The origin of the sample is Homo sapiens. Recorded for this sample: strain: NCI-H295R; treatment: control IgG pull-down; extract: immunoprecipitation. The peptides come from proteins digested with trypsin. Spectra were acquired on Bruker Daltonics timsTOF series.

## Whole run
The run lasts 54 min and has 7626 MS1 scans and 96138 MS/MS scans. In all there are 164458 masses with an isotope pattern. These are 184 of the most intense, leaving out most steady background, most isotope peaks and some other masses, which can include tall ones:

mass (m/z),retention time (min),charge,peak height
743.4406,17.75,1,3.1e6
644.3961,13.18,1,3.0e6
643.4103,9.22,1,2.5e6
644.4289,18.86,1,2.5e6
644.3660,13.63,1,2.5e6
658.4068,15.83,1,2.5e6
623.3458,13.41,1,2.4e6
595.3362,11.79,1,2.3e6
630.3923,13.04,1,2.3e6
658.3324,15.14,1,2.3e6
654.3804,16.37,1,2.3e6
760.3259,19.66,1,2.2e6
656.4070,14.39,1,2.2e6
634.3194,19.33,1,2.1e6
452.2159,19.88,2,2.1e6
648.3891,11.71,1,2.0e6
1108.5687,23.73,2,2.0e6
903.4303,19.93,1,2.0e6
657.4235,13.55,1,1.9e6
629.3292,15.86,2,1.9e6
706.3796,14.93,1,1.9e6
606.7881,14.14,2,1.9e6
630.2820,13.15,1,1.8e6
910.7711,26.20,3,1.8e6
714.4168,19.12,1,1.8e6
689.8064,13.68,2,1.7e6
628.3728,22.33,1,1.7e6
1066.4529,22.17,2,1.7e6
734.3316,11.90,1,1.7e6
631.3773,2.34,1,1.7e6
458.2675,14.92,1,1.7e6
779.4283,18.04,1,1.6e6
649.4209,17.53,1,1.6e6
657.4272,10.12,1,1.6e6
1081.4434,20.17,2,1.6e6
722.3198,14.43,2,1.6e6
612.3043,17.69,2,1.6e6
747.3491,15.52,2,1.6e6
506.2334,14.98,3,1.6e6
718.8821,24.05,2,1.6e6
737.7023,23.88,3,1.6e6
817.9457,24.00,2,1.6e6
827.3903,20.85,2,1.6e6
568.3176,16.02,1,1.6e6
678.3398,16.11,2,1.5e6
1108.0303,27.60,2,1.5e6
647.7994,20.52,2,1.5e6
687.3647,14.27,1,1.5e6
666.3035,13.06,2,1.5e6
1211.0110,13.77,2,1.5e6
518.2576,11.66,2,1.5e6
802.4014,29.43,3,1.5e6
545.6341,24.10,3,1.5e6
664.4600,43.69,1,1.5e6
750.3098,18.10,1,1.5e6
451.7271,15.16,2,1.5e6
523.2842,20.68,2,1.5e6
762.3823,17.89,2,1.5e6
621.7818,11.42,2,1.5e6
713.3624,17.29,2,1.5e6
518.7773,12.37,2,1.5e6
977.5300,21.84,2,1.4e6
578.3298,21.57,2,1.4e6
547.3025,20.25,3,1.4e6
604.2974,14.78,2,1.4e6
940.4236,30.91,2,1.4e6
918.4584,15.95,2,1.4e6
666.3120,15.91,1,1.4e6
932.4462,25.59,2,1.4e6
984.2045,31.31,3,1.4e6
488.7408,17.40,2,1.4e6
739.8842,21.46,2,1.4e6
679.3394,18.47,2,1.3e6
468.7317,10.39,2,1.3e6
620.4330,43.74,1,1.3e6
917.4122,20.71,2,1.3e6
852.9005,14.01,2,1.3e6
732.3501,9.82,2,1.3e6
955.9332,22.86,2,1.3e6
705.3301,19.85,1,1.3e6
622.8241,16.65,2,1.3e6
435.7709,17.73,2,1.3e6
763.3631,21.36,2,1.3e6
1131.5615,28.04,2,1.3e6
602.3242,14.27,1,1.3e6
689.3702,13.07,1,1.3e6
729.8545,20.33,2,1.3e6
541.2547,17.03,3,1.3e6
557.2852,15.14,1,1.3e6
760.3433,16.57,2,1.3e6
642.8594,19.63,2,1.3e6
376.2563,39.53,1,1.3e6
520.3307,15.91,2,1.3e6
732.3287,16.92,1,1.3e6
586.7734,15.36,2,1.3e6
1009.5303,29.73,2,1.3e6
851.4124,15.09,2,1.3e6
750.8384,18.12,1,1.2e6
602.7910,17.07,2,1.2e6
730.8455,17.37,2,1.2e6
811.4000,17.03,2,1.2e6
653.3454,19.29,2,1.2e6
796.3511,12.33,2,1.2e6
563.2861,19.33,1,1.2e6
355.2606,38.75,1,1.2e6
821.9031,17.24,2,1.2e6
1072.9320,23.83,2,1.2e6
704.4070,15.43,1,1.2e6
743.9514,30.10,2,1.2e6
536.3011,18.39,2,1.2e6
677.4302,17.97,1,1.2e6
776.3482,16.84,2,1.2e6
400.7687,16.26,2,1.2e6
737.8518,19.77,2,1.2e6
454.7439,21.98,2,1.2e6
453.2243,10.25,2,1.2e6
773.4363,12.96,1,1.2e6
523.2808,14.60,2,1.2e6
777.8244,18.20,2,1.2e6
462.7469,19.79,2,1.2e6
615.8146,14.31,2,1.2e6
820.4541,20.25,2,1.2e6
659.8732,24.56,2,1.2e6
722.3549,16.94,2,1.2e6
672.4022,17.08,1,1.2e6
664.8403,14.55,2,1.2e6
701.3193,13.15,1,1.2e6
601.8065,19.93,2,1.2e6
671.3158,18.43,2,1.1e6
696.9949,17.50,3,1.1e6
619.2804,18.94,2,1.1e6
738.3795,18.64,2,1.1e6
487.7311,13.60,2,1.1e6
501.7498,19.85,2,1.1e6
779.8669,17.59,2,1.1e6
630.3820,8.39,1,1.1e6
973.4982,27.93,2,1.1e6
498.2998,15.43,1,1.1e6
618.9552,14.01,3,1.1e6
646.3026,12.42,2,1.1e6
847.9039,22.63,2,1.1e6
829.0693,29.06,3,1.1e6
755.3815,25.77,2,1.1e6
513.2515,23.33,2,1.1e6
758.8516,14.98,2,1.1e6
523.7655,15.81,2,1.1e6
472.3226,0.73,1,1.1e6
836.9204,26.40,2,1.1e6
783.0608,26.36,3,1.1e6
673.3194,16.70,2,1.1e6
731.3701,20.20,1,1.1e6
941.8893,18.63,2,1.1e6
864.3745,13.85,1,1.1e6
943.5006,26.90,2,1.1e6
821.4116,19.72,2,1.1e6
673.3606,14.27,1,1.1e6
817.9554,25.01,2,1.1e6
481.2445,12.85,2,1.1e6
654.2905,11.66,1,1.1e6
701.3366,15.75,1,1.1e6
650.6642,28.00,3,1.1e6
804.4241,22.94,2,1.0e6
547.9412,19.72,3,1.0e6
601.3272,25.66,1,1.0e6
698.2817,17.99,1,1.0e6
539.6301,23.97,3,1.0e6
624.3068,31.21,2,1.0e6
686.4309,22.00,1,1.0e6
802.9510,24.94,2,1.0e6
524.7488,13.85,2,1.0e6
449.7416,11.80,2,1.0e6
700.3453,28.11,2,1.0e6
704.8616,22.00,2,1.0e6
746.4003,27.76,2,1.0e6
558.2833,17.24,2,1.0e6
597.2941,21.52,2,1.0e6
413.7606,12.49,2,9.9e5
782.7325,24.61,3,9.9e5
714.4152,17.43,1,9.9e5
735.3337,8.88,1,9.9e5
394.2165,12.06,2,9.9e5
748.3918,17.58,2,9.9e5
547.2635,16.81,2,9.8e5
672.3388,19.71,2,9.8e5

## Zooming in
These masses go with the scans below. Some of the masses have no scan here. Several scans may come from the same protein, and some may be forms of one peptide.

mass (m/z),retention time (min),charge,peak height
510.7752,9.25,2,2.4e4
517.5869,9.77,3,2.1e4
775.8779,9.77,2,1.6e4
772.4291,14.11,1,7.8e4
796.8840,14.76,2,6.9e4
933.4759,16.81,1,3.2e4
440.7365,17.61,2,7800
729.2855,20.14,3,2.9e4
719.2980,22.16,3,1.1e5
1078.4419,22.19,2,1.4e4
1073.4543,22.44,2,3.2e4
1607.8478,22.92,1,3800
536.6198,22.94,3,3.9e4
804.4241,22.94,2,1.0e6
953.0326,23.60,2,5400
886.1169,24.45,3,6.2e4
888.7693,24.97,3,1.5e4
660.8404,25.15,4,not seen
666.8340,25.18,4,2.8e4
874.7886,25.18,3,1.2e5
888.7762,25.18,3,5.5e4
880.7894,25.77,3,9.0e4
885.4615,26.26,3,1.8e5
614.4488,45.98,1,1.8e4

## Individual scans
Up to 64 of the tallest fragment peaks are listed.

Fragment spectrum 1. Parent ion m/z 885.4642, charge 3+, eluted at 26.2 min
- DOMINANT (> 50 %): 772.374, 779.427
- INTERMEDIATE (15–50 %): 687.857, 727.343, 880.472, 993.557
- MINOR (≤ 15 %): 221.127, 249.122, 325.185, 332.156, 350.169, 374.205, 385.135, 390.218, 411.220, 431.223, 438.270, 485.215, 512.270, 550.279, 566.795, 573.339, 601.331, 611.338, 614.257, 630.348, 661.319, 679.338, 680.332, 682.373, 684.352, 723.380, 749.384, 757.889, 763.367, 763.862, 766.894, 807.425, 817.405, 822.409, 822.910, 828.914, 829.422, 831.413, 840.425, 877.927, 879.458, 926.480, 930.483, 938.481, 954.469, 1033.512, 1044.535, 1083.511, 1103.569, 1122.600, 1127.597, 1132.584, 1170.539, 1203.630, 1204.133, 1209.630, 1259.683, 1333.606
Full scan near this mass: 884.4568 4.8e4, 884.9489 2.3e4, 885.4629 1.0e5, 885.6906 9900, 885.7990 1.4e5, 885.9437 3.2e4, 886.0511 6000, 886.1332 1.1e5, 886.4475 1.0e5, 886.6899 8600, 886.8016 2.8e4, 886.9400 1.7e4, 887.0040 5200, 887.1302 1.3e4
Candidate: no reliable match

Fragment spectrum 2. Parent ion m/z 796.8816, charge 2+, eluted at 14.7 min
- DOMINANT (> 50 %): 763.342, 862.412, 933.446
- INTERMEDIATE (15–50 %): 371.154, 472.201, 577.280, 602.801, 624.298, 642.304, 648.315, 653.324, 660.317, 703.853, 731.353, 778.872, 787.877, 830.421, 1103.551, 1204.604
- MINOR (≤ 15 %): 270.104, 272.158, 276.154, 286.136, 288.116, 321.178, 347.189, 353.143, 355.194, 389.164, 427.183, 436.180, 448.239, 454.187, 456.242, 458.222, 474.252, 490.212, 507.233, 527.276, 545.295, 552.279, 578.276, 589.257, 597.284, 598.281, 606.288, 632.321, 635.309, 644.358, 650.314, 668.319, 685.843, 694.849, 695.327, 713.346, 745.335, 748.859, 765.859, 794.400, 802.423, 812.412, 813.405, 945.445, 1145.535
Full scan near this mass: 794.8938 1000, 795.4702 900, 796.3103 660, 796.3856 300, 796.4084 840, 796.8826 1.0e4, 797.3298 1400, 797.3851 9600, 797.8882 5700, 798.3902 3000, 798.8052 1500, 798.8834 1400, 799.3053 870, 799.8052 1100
Candidate: GETTTK[Acetyl]AVDAETAEK
Match probability: 99%
Annotation: 270.104 = b3-H2O, 272.158 = int TK[Acetyl], 276.154 = y2, 286.136 = int AVD, 288.116 = b3, 347.189 = y3, 371.154 = b4-H2O, 389.164 = b4, 448.239 = y4, 456.242 = int K[Acetyl]AVD, 458.222 = y9-H2O 2+, 472.201 = b5-H2O, 474.252 = int TTTK[Acetyl], 490.212 = b5, 552.279 = y10 2+, 577.280 = y5, 602.801 = y11 2+, 632.321 = a6, 642.304 = b6-H2O, 648.315 = y6, 653.324 = y12 2+, 660.317 = b6, 694.849 = y13-H2O 2+, 703.853 = y13 2+, 713.346 = b7-H2O, 731.353 = b7, 745.335 = y7-H2O, 763.342 = y7, 787.877 = p-H2O 2+, 802.423 = a8, 812.412 = b8-H2O, 830.421 = b8, 862.412 = y8, 933.446 = y9, 945.445 = b9, 1103.551 = y10, 1145.535 = b11, 1204.604 = y11

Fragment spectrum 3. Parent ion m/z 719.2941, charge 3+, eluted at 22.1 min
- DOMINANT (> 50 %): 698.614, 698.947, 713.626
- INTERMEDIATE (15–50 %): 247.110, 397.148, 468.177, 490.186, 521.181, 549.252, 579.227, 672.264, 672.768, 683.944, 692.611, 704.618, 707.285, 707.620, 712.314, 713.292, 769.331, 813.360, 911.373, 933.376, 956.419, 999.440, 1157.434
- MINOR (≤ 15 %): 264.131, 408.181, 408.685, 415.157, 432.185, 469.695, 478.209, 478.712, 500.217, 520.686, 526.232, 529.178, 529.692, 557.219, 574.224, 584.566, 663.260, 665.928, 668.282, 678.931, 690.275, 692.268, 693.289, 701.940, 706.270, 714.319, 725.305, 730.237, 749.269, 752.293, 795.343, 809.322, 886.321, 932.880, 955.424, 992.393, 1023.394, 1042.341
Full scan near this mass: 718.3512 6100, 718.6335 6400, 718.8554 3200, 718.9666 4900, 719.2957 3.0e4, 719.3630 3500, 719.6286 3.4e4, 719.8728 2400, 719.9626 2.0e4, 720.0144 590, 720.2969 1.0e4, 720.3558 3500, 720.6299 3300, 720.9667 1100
Candidate: QYANDNGVDGVWTYDDATK with an aluminium ion in place of three protons (+23.958 Da); the site is not settled
Match probability: 40%
Annotation: 264.131 = a2, 415.157 = int ANDN, 500.217 = y8 2+, 549.252 = y5, 574.224 = b5-H2O, 706.270 = b6, 712.314 = y6, 713.292 = p-H2O 3+, 713.626 = p-NH3 3+, 795.343 = y7-H2O, 813.360 = y7, 932.880 = y17 2+, 933.376 = y17 2+ iso1, 999.440 = y8, 1157.434 = b11

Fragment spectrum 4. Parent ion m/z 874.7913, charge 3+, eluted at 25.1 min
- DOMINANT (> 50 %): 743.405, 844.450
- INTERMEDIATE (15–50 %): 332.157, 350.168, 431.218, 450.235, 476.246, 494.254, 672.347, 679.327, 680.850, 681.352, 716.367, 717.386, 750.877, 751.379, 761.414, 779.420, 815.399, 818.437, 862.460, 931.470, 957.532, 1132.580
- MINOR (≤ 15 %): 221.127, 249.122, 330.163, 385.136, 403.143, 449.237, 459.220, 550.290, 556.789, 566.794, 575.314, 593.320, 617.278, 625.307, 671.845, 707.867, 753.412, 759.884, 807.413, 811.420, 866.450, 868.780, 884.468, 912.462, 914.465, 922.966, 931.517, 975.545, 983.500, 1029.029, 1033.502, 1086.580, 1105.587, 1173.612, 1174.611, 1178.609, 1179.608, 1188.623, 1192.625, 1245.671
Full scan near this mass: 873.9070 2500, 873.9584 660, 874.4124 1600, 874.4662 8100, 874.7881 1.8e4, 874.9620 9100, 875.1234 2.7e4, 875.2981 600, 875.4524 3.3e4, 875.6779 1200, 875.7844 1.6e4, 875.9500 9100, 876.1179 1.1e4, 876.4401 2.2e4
Candidate: TFTVTEKPEVIDASELTPAVT[Dehydrated]TYK
Match probability: 40%
Lower-ranked matches: TFTVTEKPEVIDASELTPAVTT[Dehydrated]YK (40%)
The doubt is over which residue is modified.
Annotation for the leading candidate: 221.127 = a2, 249.122 = b2, 330.163 = int VTE, 332.157 = b3-H2O, 350.168 = b3, 403.143 = int DASE, 449.237 = b4, 476.246 = y4-H2O, 494.254 = y4, 550.290 = b5, 566.794 = b10 2+, 575.314 = y5-H2O, 593.320 = y5, 671.845 = b12-H2O 2+, 672.347 = b12-H2O 2+ iso1, 679.327 = b6, 680.850 = b12 2+, 681.352 = b12 2+ iso1, 716.367 = b13 2+, 743.405 = y7-H2O, 750.877 = b14-H2O 2+, 751.379 = b14-NH3 2+, 759.884 = b14 2+, 761.414 = y7, 779.420 = a7, 807.413 = b7, 815.399 = b15-H2O 2+, 844.450 = y8-H2O, 862.460 = y8, 868.780 = p-H2O 3+, 922.966 = b17-NH3 2+, 931.470 = b17 2+, 957.532 = y9-H2O, 975.545 = y9, 1033.502 = b9, 1086.580 = y10-H2O, 1132.580 = b10, 1173.612 = y11-H2O, 1174.611 = y11-H2O iso1, 1178.609 = y22-H2O 2+, 1245.671 = b11

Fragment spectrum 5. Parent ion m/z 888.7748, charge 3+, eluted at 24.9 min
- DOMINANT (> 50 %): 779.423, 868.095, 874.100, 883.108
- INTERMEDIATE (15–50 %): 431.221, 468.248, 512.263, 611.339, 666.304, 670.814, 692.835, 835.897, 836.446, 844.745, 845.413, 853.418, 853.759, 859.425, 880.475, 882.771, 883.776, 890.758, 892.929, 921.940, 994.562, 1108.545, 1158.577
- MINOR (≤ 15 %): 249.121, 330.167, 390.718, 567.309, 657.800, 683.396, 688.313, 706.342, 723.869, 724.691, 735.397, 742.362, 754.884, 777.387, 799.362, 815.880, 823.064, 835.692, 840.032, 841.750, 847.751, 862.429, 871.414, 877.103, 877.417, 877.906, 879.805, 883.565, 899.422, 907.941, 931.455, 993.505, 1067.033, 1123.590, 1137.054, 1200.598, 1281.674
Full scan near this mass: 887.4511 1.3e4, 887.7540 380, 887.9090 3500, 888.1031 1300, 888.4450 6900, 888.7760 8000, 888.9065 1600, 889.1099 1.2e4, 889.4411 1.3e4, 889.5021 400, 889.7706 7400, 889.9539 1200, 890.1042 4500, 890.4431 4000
Candidate: TFTVTEKPEVIDASELTPAVTTYK + an aluminium ion in place of three protons (+23.958 Da) (site open)
Match probability: 40%
Annotation: 249.121 = b2, 330.167 = int VTE, 431.221 = b4-H2O, 512.263 = y4, 611.339 = y5, 692.835 = b12 2+, 754.884 = y14 2+, 779.423 = y7, 880.475 = y8, 882.771 = p-H2O 3+, 883.108 = p-NH3 3+, 892.929 = b16 2+, 993.505 = y18 2+, 1108.545 = y20 2+

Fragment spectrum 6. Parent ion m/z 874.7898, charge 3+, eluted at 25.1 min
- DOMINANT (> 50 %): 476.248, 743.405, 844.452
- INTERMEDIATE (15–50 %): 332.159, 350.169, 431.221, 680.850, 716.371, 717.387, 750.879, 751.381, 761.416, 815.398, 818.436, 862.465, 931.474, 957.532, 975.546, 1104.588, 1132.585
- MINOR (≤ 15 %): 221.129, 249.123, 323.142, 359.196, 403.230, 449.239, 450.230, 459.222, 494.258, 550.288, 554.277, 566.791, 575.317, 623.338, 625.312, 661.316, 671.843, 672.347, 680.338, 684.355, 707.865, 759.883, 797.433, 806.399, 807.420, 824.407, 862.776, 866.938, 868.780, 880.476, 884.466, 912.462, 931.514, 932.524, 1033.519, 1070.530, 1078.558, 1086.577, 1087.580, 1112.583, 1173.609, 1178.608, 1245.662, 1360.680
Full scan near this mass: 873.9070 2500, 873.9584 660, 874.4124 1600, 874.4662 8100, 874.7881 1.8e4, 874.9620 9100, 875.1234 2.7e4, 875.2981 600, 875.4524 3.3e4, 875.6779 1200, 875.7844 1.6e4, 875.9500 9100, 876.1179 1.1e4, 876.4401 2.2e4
Candidate: TFTVTEKPEVIDASELTPAVTT[Dehydrated]YK
Match probability: 45%
Lower-ranked matches: TFTVTEKPEVIDASELTPAVT[Dehydrated]TYK (45%)
The doubt is over which residue is modified.
Annotation for the leading candidate: 221.129 = a2, 249.123 = b2, 332.159 = b3-H2O, 350.169 = b3, 431.221 = b4-H2O, 449.239 = b4, 476.248 = y4-H2O, 494.258 = y4, 550.288 = b5, 554.277 = int PEVID, 566.791 = b10 2+, 575.317 = y5-H2O, 623.338 = b11 2+, 625.312 = int PEVIDA, 661.316 = b6-H2O, 671.843 = b12-H2O 2+, 672.347 = b12-NH3 2+, 680.338 = y13-H2O 2+, 680.850 = b12 2+, 707.865 = b13-NH3 2+, 716.371 = b13 2+, 743.405 = y7-H2O, 750.879 = b14-H2O 2+, 751.381 = b14-NH3 2+, 759.883 = b14 2+, 761.416 = y7, 807.420 = b7, 815.398 = b15-H2O 2+, 824.407 = b15 2+, 844.452 = y8-H2O, 862.465 = y8, 868.780 = p-H2O 3+, 931.474 = b17 2+, 957.532 = y9-H2O, 975.546 = y9, 1033.519 = b9, 1078.558 = y20-H2O 2+, 1086.577 = y10-H2O, 1104.588 = y10, 1132.585 = b10, 1173.609 = y11-H2O, 1178.608 = y22-H2O 2+, 1245.662 = b11, 1360.680 = b12

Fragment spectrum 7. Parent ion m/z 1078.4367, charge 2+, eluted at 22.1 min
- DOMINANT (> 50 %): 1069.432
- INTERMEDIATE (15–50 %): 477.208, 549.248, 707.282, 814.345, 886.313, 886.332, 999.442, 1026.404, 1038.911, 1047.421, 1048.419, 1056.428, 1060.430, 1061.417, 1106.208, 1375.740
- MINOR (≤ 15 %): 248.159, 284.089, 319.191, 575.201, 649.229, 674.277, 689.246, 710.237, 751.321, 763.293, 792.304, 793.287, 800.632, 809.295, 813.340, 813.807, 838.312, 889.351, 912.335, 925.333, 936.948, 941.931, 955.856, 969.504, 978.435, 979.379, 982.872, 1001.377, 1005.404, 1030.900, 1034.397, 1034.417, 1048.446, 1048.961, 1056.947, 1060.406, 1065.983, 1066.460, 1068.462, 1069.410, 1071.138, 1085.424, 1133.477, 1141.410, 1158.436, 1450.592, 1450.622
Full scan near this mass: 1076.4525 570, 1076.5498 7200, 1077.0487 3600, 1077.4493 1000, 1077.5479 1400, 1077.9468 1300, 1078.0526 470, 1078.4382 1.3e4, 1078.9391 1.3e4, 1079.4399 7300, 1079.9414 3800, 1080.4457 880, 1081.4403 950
Candidate: QYANDNGVDGVWTYDDATK plus an aluminium ion in place of three protons (+23.958 Da), site not determined
Match probability: 40%
Annotation: 248.159 = y2, 319.191 = y3, 477.208 = b4, 549.248 = y5, 575.201 = b5-NH3, 689.246 = b6-NH3, 763.293 = b7, 999.442 = y8, 1005.404 = y18-H2O 2+, 1069.432 = p-H2O 2+, 1450.592 = y13

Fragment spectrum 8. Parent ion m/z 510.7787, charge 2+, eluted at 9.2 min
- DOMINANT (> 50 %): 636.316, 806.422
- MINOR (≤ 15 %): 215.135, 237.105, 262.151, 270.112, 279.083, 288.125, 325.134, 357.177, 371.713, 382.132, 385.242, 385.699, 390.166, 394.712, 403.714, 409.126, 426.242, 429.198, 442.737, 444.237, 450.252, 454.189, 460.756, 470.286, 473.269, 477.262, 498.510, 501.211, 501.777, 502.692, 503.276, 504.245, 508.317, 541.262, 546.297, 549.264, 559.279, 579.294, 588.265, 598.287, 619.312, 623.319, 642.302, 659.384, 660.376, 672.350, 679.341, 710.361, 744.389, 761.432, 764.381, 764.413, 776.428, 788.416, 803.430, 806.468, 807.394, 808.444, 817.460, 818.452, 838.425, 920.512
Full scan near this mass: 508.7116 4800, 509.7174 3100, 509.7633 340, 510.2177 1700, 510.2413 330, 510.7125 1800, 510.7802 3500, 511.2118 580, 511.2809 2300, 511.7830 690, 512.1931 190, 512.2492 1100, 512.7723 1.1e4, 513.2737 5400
Candidate: TLK[Acetyl]GETTTK
Match probability: 95%
Annotation: 215.135 = b2, 385.242 = b3, 394.712 = y7-H2O 2+, 403.714 = y7 2+, 450.252 = y4, 501.777 = p-H2O 2+, 579.294 = y5, 636.316 = y6, 672.350 = b6, 788.416 = y7-H2O, 806.422 = y7

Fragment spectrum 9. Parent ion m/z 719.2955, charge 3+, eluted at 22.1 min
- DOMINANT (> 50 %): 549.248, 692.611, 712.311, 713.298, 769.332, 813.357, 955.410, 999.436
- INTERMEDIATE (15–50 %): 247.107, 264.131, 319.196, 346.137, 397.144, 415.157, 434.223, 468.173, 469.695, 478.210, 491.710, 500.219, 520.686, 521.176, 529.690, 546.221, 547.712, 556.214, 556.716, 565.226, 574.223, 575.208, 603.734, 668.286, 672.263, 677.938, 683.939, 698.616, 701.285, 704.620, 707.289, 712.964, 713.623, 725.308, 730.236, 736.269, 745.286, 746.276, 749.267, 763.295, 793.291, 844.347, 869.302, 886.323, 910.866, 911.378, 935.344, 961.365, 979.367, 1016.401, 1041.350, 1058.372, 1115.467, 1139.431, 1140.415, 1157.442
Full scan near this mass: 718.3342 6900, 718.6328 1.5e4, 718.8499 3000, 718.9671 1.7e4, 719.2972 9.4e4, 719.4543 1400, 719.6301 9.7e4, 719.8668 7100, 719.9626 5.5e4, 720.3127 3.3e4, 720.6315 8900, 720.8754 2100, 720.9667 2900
Candidate: QYANDNGVDGVWTYDDATK plus an aluminium ion in place of three protons (+23.958 Da), site not determined
Match probability: 40%
Annotation: 264.131 = a2, 319.196 = y3, 346.137 = b3-NH3, 415.157 = int ANDN, 434.223 = y4, 491.710 = y8-NH3 2+, 500.219 = y8 2+, 549.248 = y5, 574.223 = b5-H2O, 575.208 = b5-NH3, 712.311 = y6, 713.623 = p-NH3 3+, 745.286 = b7-H2O, 746.276 = b7-NH3, 763.295 = b7, 813.357 = y7, 844.347 = b8-H2O, 999.436 = y8, 1041.350 = b10-NH3, 1058.372 = b10, 1139.431 = b11-H2O, 1140.415 = b11-NH3, 1157.442 = b11

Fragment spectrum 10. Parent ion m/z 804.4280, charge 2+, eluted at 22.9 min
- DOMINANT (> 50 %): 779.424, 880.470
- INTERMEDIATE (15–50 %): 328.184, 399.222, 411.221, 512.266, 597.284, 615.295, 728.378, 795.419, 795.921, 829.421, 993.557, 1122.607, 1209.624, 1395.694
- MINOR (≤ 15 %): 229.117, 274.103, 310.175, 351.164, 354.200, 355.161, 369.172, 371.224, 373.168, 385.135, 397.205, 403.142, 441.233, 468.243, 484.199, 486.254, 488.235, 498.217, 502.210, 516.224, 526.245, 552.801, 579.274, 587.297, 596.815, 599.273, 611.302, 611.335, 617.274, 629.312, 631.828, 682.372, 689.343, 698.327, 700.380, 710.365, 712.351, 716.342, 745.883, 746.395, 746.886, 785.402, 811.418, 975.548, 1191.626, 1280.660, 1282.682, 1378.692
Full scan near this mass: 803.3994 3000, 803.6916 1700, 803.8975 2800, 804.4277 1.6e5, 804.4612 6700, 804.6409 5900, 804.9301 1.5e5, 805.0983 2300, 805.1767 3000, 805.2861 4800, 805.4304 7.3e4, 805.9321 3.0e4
Candidate: VIDASELTPAVTTYK
Match probability: 99%
Annotation: 229.117 = int ID, 274.103 = int DAS, 310.175 = y2, 328.184 = b3, 371.224 = a4, 399.222 = b4, 403.142 = int DASE, 411.221 = y3, 441.233 = int ELTP, 468.243 = b5-H2O, 486.254 = b5, 512.266 = y4, 552.801 = y10-H2O 2+, 587.297 = a6, 597.284 = b6-H2O, 611.335 = y5, 615.295 = b6, 631.828 = y12-H2O 2+, 682.372 = y6, 689.343 = y13-H2O 2+, 700.380 = a7, 710.365 = b7-H2O, 728.378 = b7, 745.883 = y14-H2O 2+, 779.424 = y7, 795.419 = p-H2O 2+, 795.921 = p-NH3 2+, 811.418 = b8-H2O, 829.421 = b8, 880.470 = y8, 975.548 = y9-H2O, 993.557 = y9, 1122.607 = y10, 1191.626 = y11-H2O, 1209.624 = y11, 1280.660 = y12, 1395.694 = y13

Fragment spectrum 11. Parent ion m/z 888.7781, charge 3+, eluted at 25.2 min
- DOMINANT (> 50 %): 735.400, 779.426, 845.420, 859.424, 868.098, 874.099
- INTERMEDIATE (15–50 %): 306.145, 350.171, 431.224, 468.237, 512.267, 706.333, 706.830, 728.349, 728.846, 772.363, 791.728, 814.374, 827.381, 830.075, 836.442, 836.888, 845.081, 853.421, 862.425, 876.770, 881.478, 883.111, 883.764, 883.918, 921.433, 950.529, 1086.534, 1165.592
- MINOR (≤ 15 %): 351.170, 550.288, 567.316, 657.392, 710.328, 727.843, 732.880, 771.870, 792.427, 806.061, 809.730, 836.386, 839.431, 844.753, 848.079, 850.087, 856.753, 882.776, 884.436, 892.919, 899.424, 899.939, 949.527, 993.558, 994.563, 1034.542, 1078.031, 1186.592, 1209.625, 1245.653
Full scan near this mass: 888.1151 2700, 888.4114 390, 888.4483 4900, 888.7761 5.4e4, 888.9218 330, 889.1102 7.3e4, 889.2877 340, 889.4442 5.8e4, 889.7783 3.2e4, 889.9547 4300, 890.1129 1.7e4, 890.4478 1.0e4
Candidate: TFTVTEKPEVIDASELTPAVTTYK + an aluminium ion in place of three protons (+23.958 Da) (site open)
Match probability: 40%
Annotation: 350.171 = b3, 431.224 = b4-H2O, 512.267 = y4, 550.288 = b5, 710.328 = y13 2+, 728.349 = b13 2+, 771.870 = b14 2+, 779.426 = y7, 827.381 = b15-H2O 2+, 836.386 = b15 2+, 882.776 = p-H2O 3+, 883.111 = p-NH3 3+, 883.918 = b16-H2O 2+, 892.919 = b16 2+, 993.558 = y9, 994.563 = y9 iso1, 1209.625 = y11, 1245.653 = b11

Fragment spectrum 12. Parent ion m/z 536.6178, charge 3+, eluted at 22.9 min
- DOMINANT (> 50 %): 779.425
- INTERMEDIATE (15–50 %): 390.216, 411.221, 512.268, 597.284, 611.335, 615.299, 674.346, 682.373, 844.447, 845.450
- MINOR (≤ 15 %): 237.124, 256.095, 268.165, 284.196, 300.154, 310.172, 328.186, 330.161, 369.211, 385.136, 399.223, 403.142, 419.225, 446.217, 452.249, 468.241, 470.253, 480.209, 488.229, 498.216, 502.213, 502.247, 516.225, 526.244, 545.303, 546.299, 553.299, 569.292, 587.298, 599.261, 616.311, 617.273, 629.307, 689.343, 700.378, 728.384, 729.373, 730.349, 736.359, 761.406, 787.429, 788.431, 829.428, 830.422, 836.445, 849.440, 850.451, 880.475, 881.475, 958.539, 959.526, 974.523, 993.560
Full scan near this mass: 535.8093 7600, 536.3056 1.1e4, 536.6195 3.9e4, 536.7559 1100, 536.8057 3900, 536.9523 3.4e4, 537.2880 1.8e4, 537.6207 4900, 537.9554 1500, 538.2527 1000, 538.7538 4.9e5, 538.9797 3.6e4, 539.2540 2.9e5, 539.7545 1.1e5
The same neutral mass as scan 10, at another charge and at about the same time. Shared peaks include scan 10's y2, y3, y4, y5, y6, y7, y8 and y9.
Candidate: VIDASELTPAVTTYK
Match probability: 99%
Annotation: 268.165 = int PAV, 300.154 = int IDA, 310.172 = y2, 328.186 = b3, 369.211 = int TPAV, 390.216 = y7 2+, 399.223 = b4, 403.142 = int DASE, 411.221 = y3, 468.241 = b5-H2O, 512.268 = y4, 587.298 = a6, 597.284 = b6-H2O, 611.335 = y5, 615.299 = b6, 682.373 = y6, 689.343 = y13-H2O 2+, 728.384 = b7, 761.406 = y7-H2O, 779.425 = y7, 829.428 = b8, 880.475 = y8, 993.560 = y9

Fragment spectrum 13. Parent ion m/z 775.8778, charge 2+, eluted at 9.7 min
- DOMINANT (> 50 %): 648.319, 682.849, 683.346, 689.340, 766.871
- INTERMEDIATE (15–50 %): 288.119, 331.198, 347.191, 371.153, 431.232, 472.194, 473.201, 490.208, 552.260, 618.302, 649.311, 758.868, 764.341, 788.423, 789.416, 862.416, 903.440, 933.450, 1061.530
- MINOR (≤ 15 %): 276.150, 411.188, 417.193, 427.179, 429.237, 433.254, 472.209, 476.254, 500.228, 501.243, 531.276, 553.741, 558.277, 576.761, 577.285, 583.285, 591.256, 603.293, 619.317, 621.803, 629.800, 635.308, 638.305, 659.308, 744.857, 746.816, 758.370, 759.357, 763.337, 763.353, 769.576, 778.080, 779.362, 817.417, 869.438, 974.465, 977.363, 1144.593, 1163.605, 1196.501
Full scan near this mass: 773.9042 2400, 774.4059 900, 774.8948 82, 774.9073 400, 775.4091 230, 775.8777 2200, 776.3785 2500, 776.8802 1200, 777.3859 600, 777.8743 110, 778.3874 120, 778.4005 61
Against scan 2, the neutral mass is about 42.01 Da lighter. Recurring here: that scan's b5, y2, y3, y5, y6, y7, y8 and y9. Shifted by that mass: that scan's b6 to 618.302, b7 to 689.340, b8 to 788.423, b9 to 903.440, y10 to 1061.530.
Candidate: GETTTKAVDAETAEK
Match probability: 99%
Annotation: 276.150 = y2, 288.119 = b3, 331.198 = int TTK, 347.191 = y3, 371.153 = b4-H2O, 472.209 = b5-H2O, 490.208 = b5, 531.276 = y10 2+, 552.260 = b11 2+, 577.285 = y5, 618.302 = b6, 629.800 = b13-NH3 2+, 638.305 = b13 2+, 648.319 = y6, 682.849 = y13 2+, 683.346 = y13 2+ iso1, 689.340 = b7, 763.353 = y7, 766.871 = p-H2O 2+, 788.423 = b8, 862.416 = y8, 903.440 = b9, 933.450 = y9, 974.465 = b10, 1061.530 = y10, 1144.593 = y11-H2O

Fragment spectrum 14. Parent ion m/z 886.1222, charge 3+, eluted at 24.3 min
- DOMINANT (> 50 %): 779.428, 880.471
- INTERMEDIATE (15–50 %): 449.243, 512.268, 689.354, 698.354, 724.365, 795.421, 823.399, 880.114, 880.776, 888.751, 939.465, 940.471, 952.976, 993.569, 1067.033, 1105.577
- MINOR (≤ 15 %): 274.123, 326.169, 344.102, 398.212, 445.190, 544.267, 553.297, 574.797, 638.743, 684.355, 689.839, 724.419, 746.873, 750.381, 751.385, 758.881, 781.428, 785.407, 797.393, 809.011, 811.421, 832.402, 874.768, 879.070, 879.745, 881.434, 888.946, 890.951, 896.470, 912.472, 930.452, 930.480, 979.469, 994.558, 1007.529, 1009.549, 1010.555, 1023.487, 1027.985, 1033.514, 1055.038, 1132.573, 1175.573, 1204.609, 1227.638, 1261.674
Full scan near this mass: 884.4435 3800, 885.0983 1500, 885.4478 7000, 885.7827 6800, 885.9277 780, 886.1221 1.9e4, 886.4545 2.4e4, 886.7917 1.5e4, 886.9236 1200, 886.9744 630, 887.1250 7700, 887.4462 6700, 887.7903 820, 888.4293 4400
Candidate: none found

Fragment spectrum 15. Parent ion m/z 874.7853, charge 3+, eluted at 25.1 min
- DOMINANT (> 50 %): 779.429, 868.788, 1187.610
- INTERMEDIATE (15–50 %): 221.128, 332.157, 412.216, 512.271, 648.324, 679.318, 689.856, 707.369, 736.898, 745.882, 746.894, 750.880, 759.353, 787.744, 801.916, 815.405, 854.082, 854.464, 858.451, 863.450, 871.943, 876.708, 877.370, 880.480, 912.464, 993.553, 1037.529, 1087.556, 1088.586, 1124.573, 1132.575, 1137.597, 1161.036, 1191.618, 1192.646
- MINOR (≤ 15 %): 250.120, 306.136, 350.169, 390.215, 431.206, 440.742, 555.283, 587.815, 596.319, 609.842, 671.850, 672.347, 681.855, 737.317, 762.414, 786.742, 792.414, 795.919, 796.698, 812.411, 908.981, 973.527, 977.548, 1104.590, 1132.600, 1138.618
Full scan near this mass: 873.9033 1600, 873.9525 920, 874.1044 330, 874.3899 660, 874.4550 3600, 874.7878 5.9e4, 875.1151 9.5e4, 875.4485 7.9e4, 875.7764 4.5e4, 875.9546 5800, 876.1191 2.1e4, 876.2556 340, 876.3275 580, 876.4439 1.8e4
Candidate: TFTVTEKPEVIDAS[Dehydrated]ELTPAVTTYK
Match probability: 15%
Lower-ranked matches: TFTVTEKPEVID[Dehydrated]ASELTPAVTTYK (10%); TFTVTEKPEVIDASE[Dehydrated]LTPAVTTYK (10%)
The doubt is over which residue is modified.
Annotation for the leading candidate: 221.128 = a2, 332.157 = b3-H2O, 350.169 = b3, 390.215 = y7 2+, 440.742 = y8 2+, 512.271 = y4, 596.319 = y11 2+, 671.850 = b12-H2O 2+, 672.347 = b12-NH3 2+, 679.318 = b6, 707.369 = b13-H2O 2+, 736.898 = y14-H2O 2+, 745.882 = y14 2+, 750.880 = b14 2+, 762.414 = y7-NH3, 779.429 = y7, 815.405 = b15 2+, 863.450 = y8-NH3, 868.788 = p-H2O 3+, 871.943 = b16 2+, 880.480 = y8, 993.553 = y9, 1087.556 = y20 2+, 1104.590 = y10-H2O, 1132.600 = b10, 1187.610 = y22 2+, 1191.618 = y11

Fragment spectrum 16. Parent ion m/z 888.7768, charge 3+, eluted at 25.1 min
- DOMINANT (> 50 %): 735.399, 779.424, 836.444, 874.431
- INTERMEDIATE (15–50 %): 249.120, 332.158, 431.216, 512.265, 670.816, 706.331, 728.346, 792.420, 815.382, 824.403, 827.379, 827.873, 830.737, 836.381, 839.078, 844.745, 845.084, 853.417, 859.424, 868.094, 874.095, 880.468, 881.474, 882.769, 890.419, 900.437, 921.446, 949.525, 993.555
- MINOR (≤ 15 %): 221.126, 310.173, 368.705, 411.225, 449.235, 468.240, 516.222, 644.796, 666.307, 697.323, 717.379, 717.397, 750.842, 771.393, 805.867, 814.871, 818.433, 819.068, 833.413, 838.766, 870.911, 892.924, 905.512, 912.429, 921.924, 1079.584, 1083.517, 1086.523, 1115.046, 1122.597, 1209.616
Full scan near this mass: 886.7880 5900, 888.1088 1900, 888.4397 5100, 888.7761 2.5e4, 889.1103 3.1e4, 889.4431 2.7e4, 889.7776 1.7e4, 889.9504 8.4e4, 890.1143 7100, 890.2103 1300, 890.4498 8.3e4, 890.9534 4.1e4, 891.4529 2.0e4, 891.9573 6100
Candidate: TFTVTEKPEVIDASELTPAVTTYK plus an aluminium ion in place of three protons (+23.958 Da), site not determined
Match probability: 40%
Annotation: 221.126 = a2, 249.120 = b2, 310.173 = y2, 332.158 = b3-H2O, 411.225 = y3, 449.235 = b4, 512.265 = y4, 728.346 = b13 2+, 779.424 = y7, 827.379 = b15-H2O 2+, 827.873 = b15-NH3 2+, 836.381 = b15 2+, 880.468 = y8, 882.769 = p-H2O 3+, 892.924 = b16 2+, 993.555 = y9, 1122.597 = y10, 1209.616 = y11

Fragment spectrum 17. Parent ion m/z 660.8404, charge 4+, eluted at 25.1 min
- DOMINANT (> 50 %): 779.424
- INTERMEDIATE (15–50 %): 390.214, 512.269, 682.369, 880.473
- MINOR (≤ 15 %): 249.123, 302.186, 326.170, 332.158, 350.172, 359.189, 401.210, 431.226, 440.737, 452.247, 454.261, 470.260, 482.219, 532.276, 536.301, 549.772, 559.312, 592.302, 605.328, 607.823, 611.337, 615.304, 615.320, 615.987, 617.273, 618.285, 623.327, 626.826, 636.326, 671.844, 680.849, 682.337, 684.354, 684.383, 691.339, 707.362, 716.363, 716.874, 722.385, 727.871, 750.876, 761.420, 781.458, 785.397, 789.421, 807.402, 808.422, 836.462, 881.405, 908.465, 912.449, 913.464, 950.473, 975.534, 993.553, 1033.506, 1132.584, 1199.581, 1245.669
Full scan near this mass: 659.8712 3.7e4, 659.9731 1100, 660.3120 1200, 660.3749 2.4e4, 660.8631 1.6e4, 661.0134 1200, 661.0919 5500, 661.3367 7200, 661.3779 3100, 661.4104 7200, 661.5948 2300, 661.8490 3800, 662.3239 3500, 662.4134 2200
Compared with scan 10, the neutral mass is about 1032.49 Da heavier. The peaks in common include scan 10's y4, y5, y6, y7, y8 and y9.
Candidate: TFTVTEKPEVIDASELTPAVTTYK
Match probability: 99%
Annotation: 249.123 = b2, 326.170 = int PEV, 332.158 = b3-H2O, 350.172 = b3, 359.189 = int TEK, 390.214 = y7 2+, 431.226 = b4-H2O, 440.737 = y8 2+, 454.261 = int KPEV, 470.260 = int PAVTT, 512.269 = y4, 532.276 = b5-H2O, 605.328 = y11 2+, 611.337 = y5, 623.327 = b11 2+, 671.844 = b12-H2O 2+, 680.849 = b12 2+, 682.369 = y6, 707.362 = b13-H2O 2+, 716.363 = b13 2+, 750.876 = b14-H2O 2+, 761.420 = y7-H2O, 779.424 = y7, 789.421 = b7-H2O, 880.473 = y8, 908.465 = y17-H2O 2+, 975.534 = y9-H2O, 993.553 = y9, 1033.506 = b9, 1132.584 = b10, 1245.669 = b11

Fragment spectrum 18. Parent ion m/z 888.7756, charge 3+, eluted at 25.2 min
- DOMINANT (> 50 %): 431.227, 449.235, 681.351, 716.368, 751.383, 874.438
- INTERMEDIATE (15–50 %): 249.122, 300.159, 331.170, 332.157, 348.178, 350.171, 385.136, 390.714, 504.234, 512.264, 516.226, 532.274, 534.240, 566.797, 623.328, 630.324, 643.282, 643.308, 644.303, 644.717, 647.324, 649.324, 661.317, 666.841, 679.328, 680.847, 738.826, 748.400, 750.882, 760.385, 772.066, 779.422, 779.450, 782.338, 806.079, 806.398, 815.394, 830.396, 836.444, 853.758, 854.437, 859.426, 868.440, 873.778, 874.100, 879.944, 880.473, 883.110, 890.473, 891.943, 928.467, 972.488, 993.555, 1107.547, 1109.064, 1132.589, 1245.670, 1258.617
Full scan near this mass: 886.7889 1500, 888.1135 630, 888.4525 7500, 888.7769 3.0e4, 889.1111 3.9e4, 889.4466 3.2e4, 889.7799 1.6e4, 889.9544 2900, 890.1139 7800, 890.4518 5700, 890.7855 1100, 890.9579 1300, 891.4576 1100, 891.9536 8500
Against scan 17, this peptide measures about 23.97 Da heavier. Recurring here: scan 17's b11, b11 2+, b12 2+, b13 2+, y4, y7, y8 and y9.
Candidate: TFTVTEKPEVIDASELTPAVTTYK with an aluminium ion in place of three protons (+23.958 Da) (unlocalised)
Match probability: 90%
Annotation: 249.122 = b2, 332.157 = b3-H2O, 350.171 = b3, 431.227 = b4-H2O, 449.235 = b4, 512.264 = y4, 532.274 = b5-H2O, 566.797 = b10 2+, 623.328 = b11 2+, 644.303 = y12-NH3 2+, 661.317 = b6-H2O, 679.328 = b6, 680.847 = b12 2+, 716.368 = b13 2+, 750.882 = b14-H2O 2+, 751.383 = b14-NH3 2+, 779.422 = y7, 880.473 = y8, 883.110 = p-NH3 3+, 993.555 = y9, 1132.589 = b10, 1245.670 = b11

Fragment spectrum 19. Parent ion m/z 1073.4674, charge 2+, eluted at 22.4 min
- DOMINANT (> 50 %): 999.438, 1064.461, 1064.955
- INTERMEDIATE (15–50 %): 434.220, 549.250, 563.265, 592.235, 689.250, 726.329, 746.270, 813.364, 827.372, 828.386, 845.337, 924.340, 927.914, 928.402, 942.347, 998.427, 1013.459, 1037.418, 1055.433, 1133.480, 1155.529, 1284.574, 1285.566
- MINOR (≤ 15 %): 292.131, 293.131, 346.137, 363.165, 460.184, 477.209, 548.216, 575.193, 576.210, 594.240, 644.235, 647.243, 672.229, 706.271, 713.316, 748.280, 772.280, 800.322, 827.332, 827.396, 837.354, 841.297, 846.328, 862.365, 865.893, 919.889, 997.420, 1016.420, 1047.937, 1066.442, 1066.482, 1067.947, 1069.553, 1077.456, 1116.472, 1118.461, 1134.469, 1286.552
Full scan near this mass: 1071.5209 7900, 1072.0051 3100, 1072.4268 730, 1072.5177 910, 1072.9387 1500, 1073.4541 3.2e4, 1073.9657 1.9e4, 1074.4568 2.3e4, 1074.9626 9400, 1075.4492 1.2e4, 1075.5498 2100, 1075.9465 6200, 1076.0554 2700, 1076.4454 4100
Candidate: no reliable match

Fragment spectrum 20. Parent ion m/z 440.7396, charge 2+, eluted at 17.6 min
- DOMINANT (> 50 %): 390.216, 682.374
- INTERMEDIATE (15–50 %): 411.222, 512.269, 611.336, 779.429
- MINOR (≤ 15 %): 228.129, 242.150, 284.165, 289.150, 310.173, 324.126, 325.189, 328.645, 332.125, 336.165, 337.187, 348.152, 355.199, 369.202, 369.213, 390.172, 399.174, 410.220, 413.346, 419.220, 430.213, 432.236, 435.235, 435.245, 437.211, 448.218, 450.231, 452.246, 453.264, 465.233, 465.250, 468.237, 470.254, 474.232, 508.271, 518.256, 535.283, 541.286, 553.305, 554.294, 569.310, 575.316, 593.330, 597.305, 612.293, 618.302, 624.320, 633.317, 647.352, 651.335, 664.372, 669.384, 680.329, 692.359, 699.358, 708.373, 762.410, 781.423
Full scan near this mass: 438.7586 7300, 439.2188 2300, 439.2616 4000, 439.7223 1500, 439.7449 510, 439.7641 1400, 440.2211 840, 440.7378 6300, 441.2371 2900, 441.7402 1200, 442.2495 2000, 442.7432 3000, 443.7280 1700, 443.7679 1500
Relative to scan 12, this peptide measures about 727.37 Da lighter. The peaks in common include that scan's y2, y3, y4, y5, y6, y7 and y7 2+.
Candidate: TPAVTTYK
Match probability: 99%
Annotation: 242.150 = a3, 310.173 = y2, 369.213 = b4, 390.216 = y7 2+, 411.222 = y3, 452.246 = b5-H2O, 465.233 = int VTTY, 470.254 = b5, 512.269 = y4, 593.330 = y5-H2O, 611.336 = y5, 633.317 = int PAVTTY, 682.374 = y6, 779.429 = y7

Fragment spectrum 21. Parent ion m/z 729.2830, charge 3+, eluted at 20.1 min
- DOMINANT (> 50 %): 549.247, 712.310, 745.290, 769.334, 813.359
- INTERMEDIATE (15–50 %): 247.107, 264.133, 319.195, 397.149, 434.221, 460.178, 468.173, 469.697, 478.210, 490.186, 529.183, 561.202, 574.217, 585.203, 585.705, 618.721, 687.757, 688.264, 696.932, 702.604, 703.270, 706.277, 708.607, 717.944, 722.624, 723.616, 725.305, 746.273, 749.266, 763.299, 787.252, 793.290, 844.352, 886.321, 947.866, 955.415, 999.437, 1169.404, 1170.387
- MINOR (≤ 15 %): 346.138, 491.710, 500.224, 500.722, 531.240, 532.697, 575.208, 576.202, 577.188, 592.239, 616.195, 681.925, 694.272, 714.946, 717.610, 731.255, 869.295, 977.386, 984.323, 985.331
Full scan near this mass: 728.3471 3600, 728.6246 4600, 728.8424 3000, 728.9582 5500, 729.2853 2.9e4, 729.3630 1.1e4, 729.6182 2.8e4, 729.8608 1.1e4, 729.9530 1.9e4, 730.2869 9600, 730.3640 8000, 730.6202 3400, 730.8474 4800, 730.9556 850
Candidate: QYANDNGVDGEWTYDDATK plus an aluminium ion in place of three protons (+23.958 Da), site not determined
Match probability: 90%
Annotation: 264.133 = a2, 319.195 = y3, 346.138 = b3-NH3, 434.221 = y4, 460.178 = b4-NH3, 491.710 = y8-NH3 2+, 500.224 = y8 2+, 500.722 = y8 2+ iso1, 531.240 = y5-H2O, 549.247 = y5, 574.217 = b5-H2O, 575.208 = b5-NH3, 592.239 = b5, 688.264 = b6-H2O, 703.270 = y12-H2O 2+, 706.277 = b6, 712.310 = y6, 723.616 = p-NH3 3+, 745.290 = b7-H2O, 746.273 = b7-NH3, 763.299 = b7, 813.359 = y7, 844.352 = b8-H2O, 947.866 = y17 2+, 977.386 = b9, 999.437 = y8, 1169.404 = b11-H2O, 1170.387 = b11-NH3

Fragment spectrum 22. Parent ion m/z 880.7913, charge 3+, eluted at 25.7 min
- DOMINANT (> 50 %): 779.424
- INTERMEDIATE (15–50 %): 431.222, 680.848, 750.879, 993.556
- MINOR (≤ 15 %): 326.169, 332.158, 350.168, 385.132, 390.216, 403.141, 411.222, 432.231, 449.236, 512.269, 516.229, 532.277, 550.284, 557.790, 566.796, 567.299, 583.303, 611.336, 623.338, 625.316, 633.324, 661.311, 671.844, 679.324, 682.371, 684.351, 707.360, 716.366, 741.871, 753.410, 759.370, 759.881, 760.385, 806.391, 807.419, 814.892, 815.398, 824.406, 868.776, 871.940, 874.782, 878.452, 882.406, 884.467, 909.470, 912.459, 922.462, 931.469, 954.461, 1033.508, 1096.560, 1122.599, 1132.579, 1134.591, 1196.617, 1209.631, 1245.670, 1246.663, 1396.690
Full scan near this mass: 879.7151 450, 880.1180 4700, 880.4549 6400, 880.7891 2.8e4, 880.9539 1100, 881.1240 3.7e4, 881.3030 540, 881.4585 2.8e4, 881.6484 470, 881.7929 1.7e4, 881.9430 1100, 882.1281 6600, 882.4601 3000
Same neutral mass as scan 17, in a different charge state. Recurring here: scan 17's b12 2+, b13 2+, y4, y5, y6, y7, y7 2+ and y9.
Candidate: TFTVTEKPEVIDASELTPAVTTYK
Match probability: 99%
Annotation: 326.169 = int PEV, 332.158 = b3-H2O, 350.168 = b3, 390.216 = y7 2+, 403.141 = int DASE, 411.222 = y3, 431.222 = b4-H2O, 432.231 = y8-NH3 2+, 449.236 = b4, 512.269 = y4, 532.277 = b5-H2O, 550.284 = b5, 557.790 = b10-H2O 2+, 566.796 = b10 2+, 567.299 = b10 2+ iso1, 611.336 = y5, 623.338 = b11 2+, 625.316 = int PEVIDA, 633.324 = int PAVTTY, 661.311 = b6-H2O, 671.844 = b12-H2O 2+, 679.324 = b6, 680.848 = b12 2+, 682.371 = y6, 707.360 = b13-H2O 2+, 716.366 = b13 2+, 750.879 = b14-H2O 2+, 759.881 = b14 2+, 760.385 = b14 2+ iso1, 779.424 = y7, 807.419 = b7, 815.398 = b15-H2O 2+, 824.406 = b15 2+, 871.940 = b16-H2O 2+, 874.782 = p-H2O 3+, 922.462 = b17-H2O 2+, 931.469 = b17 2+, 993.556 = y9, 1033.508 = b9, 1096.560 = y20 2+, 1122.599 = y10, 1132.579 = b10, 1196.617 = y22 2+, 1209.631 = y11, 1245.670 = b11, 1246.663 = b11 iso1

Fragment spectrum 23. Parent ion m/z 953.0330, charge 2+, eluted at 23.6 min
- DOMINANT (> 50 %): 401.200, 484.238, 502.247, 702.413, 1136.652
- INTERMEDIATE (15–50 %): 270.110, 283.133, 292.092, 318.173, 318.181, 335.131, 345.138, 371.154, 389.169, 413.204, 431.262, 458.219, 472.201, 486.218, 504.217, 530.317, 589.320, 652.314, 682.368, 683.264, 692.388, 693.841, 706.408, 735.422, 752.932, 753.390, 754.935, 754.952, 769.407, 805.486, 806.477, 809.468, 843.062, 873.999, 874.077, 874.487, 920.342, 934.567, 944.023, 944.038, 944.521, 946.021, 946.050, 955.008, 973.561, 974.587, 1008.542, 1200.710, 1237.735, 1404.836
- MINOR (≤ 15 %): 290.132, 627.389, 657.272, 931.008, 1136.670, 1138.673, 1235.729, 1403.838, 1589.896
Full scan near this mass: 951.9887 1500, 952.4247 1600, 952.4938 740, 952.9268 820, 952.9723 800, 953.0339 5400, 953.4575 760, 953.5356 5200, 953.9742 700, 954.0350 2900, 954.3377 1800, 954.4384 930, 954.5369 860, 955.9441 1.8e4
Candidate: ASELTPAVTTYKLVINGK
Match probability: 99%
Annotation: 270.110 = b3-H2O, 318.173 = y3, 401.200 = b4, 431.262 = y4, 484.238 = b5-H2O, 502.247 = b5, 530.317 = y5, 702.413 = y13 2+, 752.932 = y14 2+, 769.407 = b8, 809.468 = y15 2+, 873.999 = y16 2+, 934.567 = y8, 944.038 = p-H2O 2+, 944.521 = p-NH3 2+, 1136.670 = y10, 1235.729 = y11, 1403.838 = y13, 1404.836 = y13 iso1

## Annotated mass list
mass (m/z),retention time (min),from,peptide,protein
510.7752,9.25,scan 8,TLK[Acetyl]GETTTK,"spg of Streptococcus sp., a contaminant"
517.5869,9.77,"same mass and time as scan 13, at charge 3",GETTTKAVDAETAEK,"spg of Streptococcus sp., a contaminant"
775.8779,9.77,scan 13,GETTTKAVDAETAEK,"spg of Streptococcus sp., a contaminant"
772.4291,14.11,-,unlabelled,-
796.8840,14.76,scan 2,GETTTK[Acetyl]AVDAETAEK,"spg of Streptococcus sp., a contaminant"
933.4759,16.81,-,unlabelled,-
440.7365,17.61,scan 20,TPAVTTYK,"spg of Streptococcus sp., a contaminant"
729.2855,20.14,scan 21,QYANDNGVDGEWTYDDATK with an aluminium ion in place of three protons (+23.958 Da) (unlocalised),"spg of Streptococcus sp., a contaminant"
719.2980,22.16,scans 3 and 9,QYANDNGVDGVWTYDDATK with an aluminium ion in place of three protons (+23.958 Da); the site is not settled (only a guess),"spg of Streptococcus sp., a contaminant, if the peptide is right"
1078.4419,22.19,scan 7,"QYANDNGVDGVWTYDDATK and an aluminium ion in place of three protons (+23.958 Da), position not fixed by the fragments (only a guess)","spg of Streptococcus sp., a contaminant, if the peptide is right"
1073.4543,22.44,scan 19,unlabelled,-
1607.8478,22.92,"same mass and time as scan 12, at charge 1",VIDASELTPAVTTYK,"spg of Streptococcus sp., a contaminant"
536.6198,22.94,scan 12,VIDASELTPAVTTYK,"spg of Streptococcus sp., a contaminant"
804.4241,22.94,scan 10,VIDASELTPAVTTYK,"spg of Streptococcus sp., a contaminant"
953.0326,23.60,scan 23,ASELTPAVTTYKLVINGK,"spg of Streptococcus sp., a contaminant"
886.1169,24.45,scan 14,unlabelled,-
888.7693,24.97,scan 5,"TFTVTEKPEVIDASELTPAVTTYK and an aluminium ion in place of three protons (+23.958 Da), position not fixed by the fragments (only a guess)","spg of Streptococcus sp., a contaminant, if the peptide is right"
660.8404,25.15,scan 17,TFTVTEKPEVIDASELTPAVTTYK,"spg of Streptococcus sp., a contaminant"
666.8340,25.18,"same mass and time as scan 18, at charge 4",TFTVTEKPEVIDASELTPAVTTYK with an aluminium ion in place of three protons (+23.958 Da); the site is not settled,"spg of Streptococcus sp., a contaminant"
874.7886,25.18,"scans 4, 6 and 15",TFTVTEKPEVIDASELTPAVTT[Dehydrated]YK (site uncertain),"spg of Streptococcus sp., a contaminant"
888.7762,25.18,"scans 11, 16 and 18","TFTVTEKPEVIDASELTPAVTTYK and an aluminium ion in place of three protons (+23.958 Da), position not fixed by the fragments","spg of Streptococcus sp., a contaminant"
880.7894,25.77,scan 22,TFTVTEKPEVIDASELTPAVTTYK,"spg of Streptococcus sp., a contaminant"
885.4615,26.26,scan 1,unlabelled,-
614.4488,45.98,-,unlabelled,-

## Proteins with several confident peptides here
- Scans 2, 6, 8, 10, 12, 13, 17, 18, 20, 21, 22 and 23: 7 peptides of Immunoglobulin G-binding protein G (spg, P06654, Streptococcus sp.), a common contaminant. These scans cover residues 258-324 of its 448 residues. Scans 3, 4, 5, 7, 9, 11, 15 and 16 may belong here too.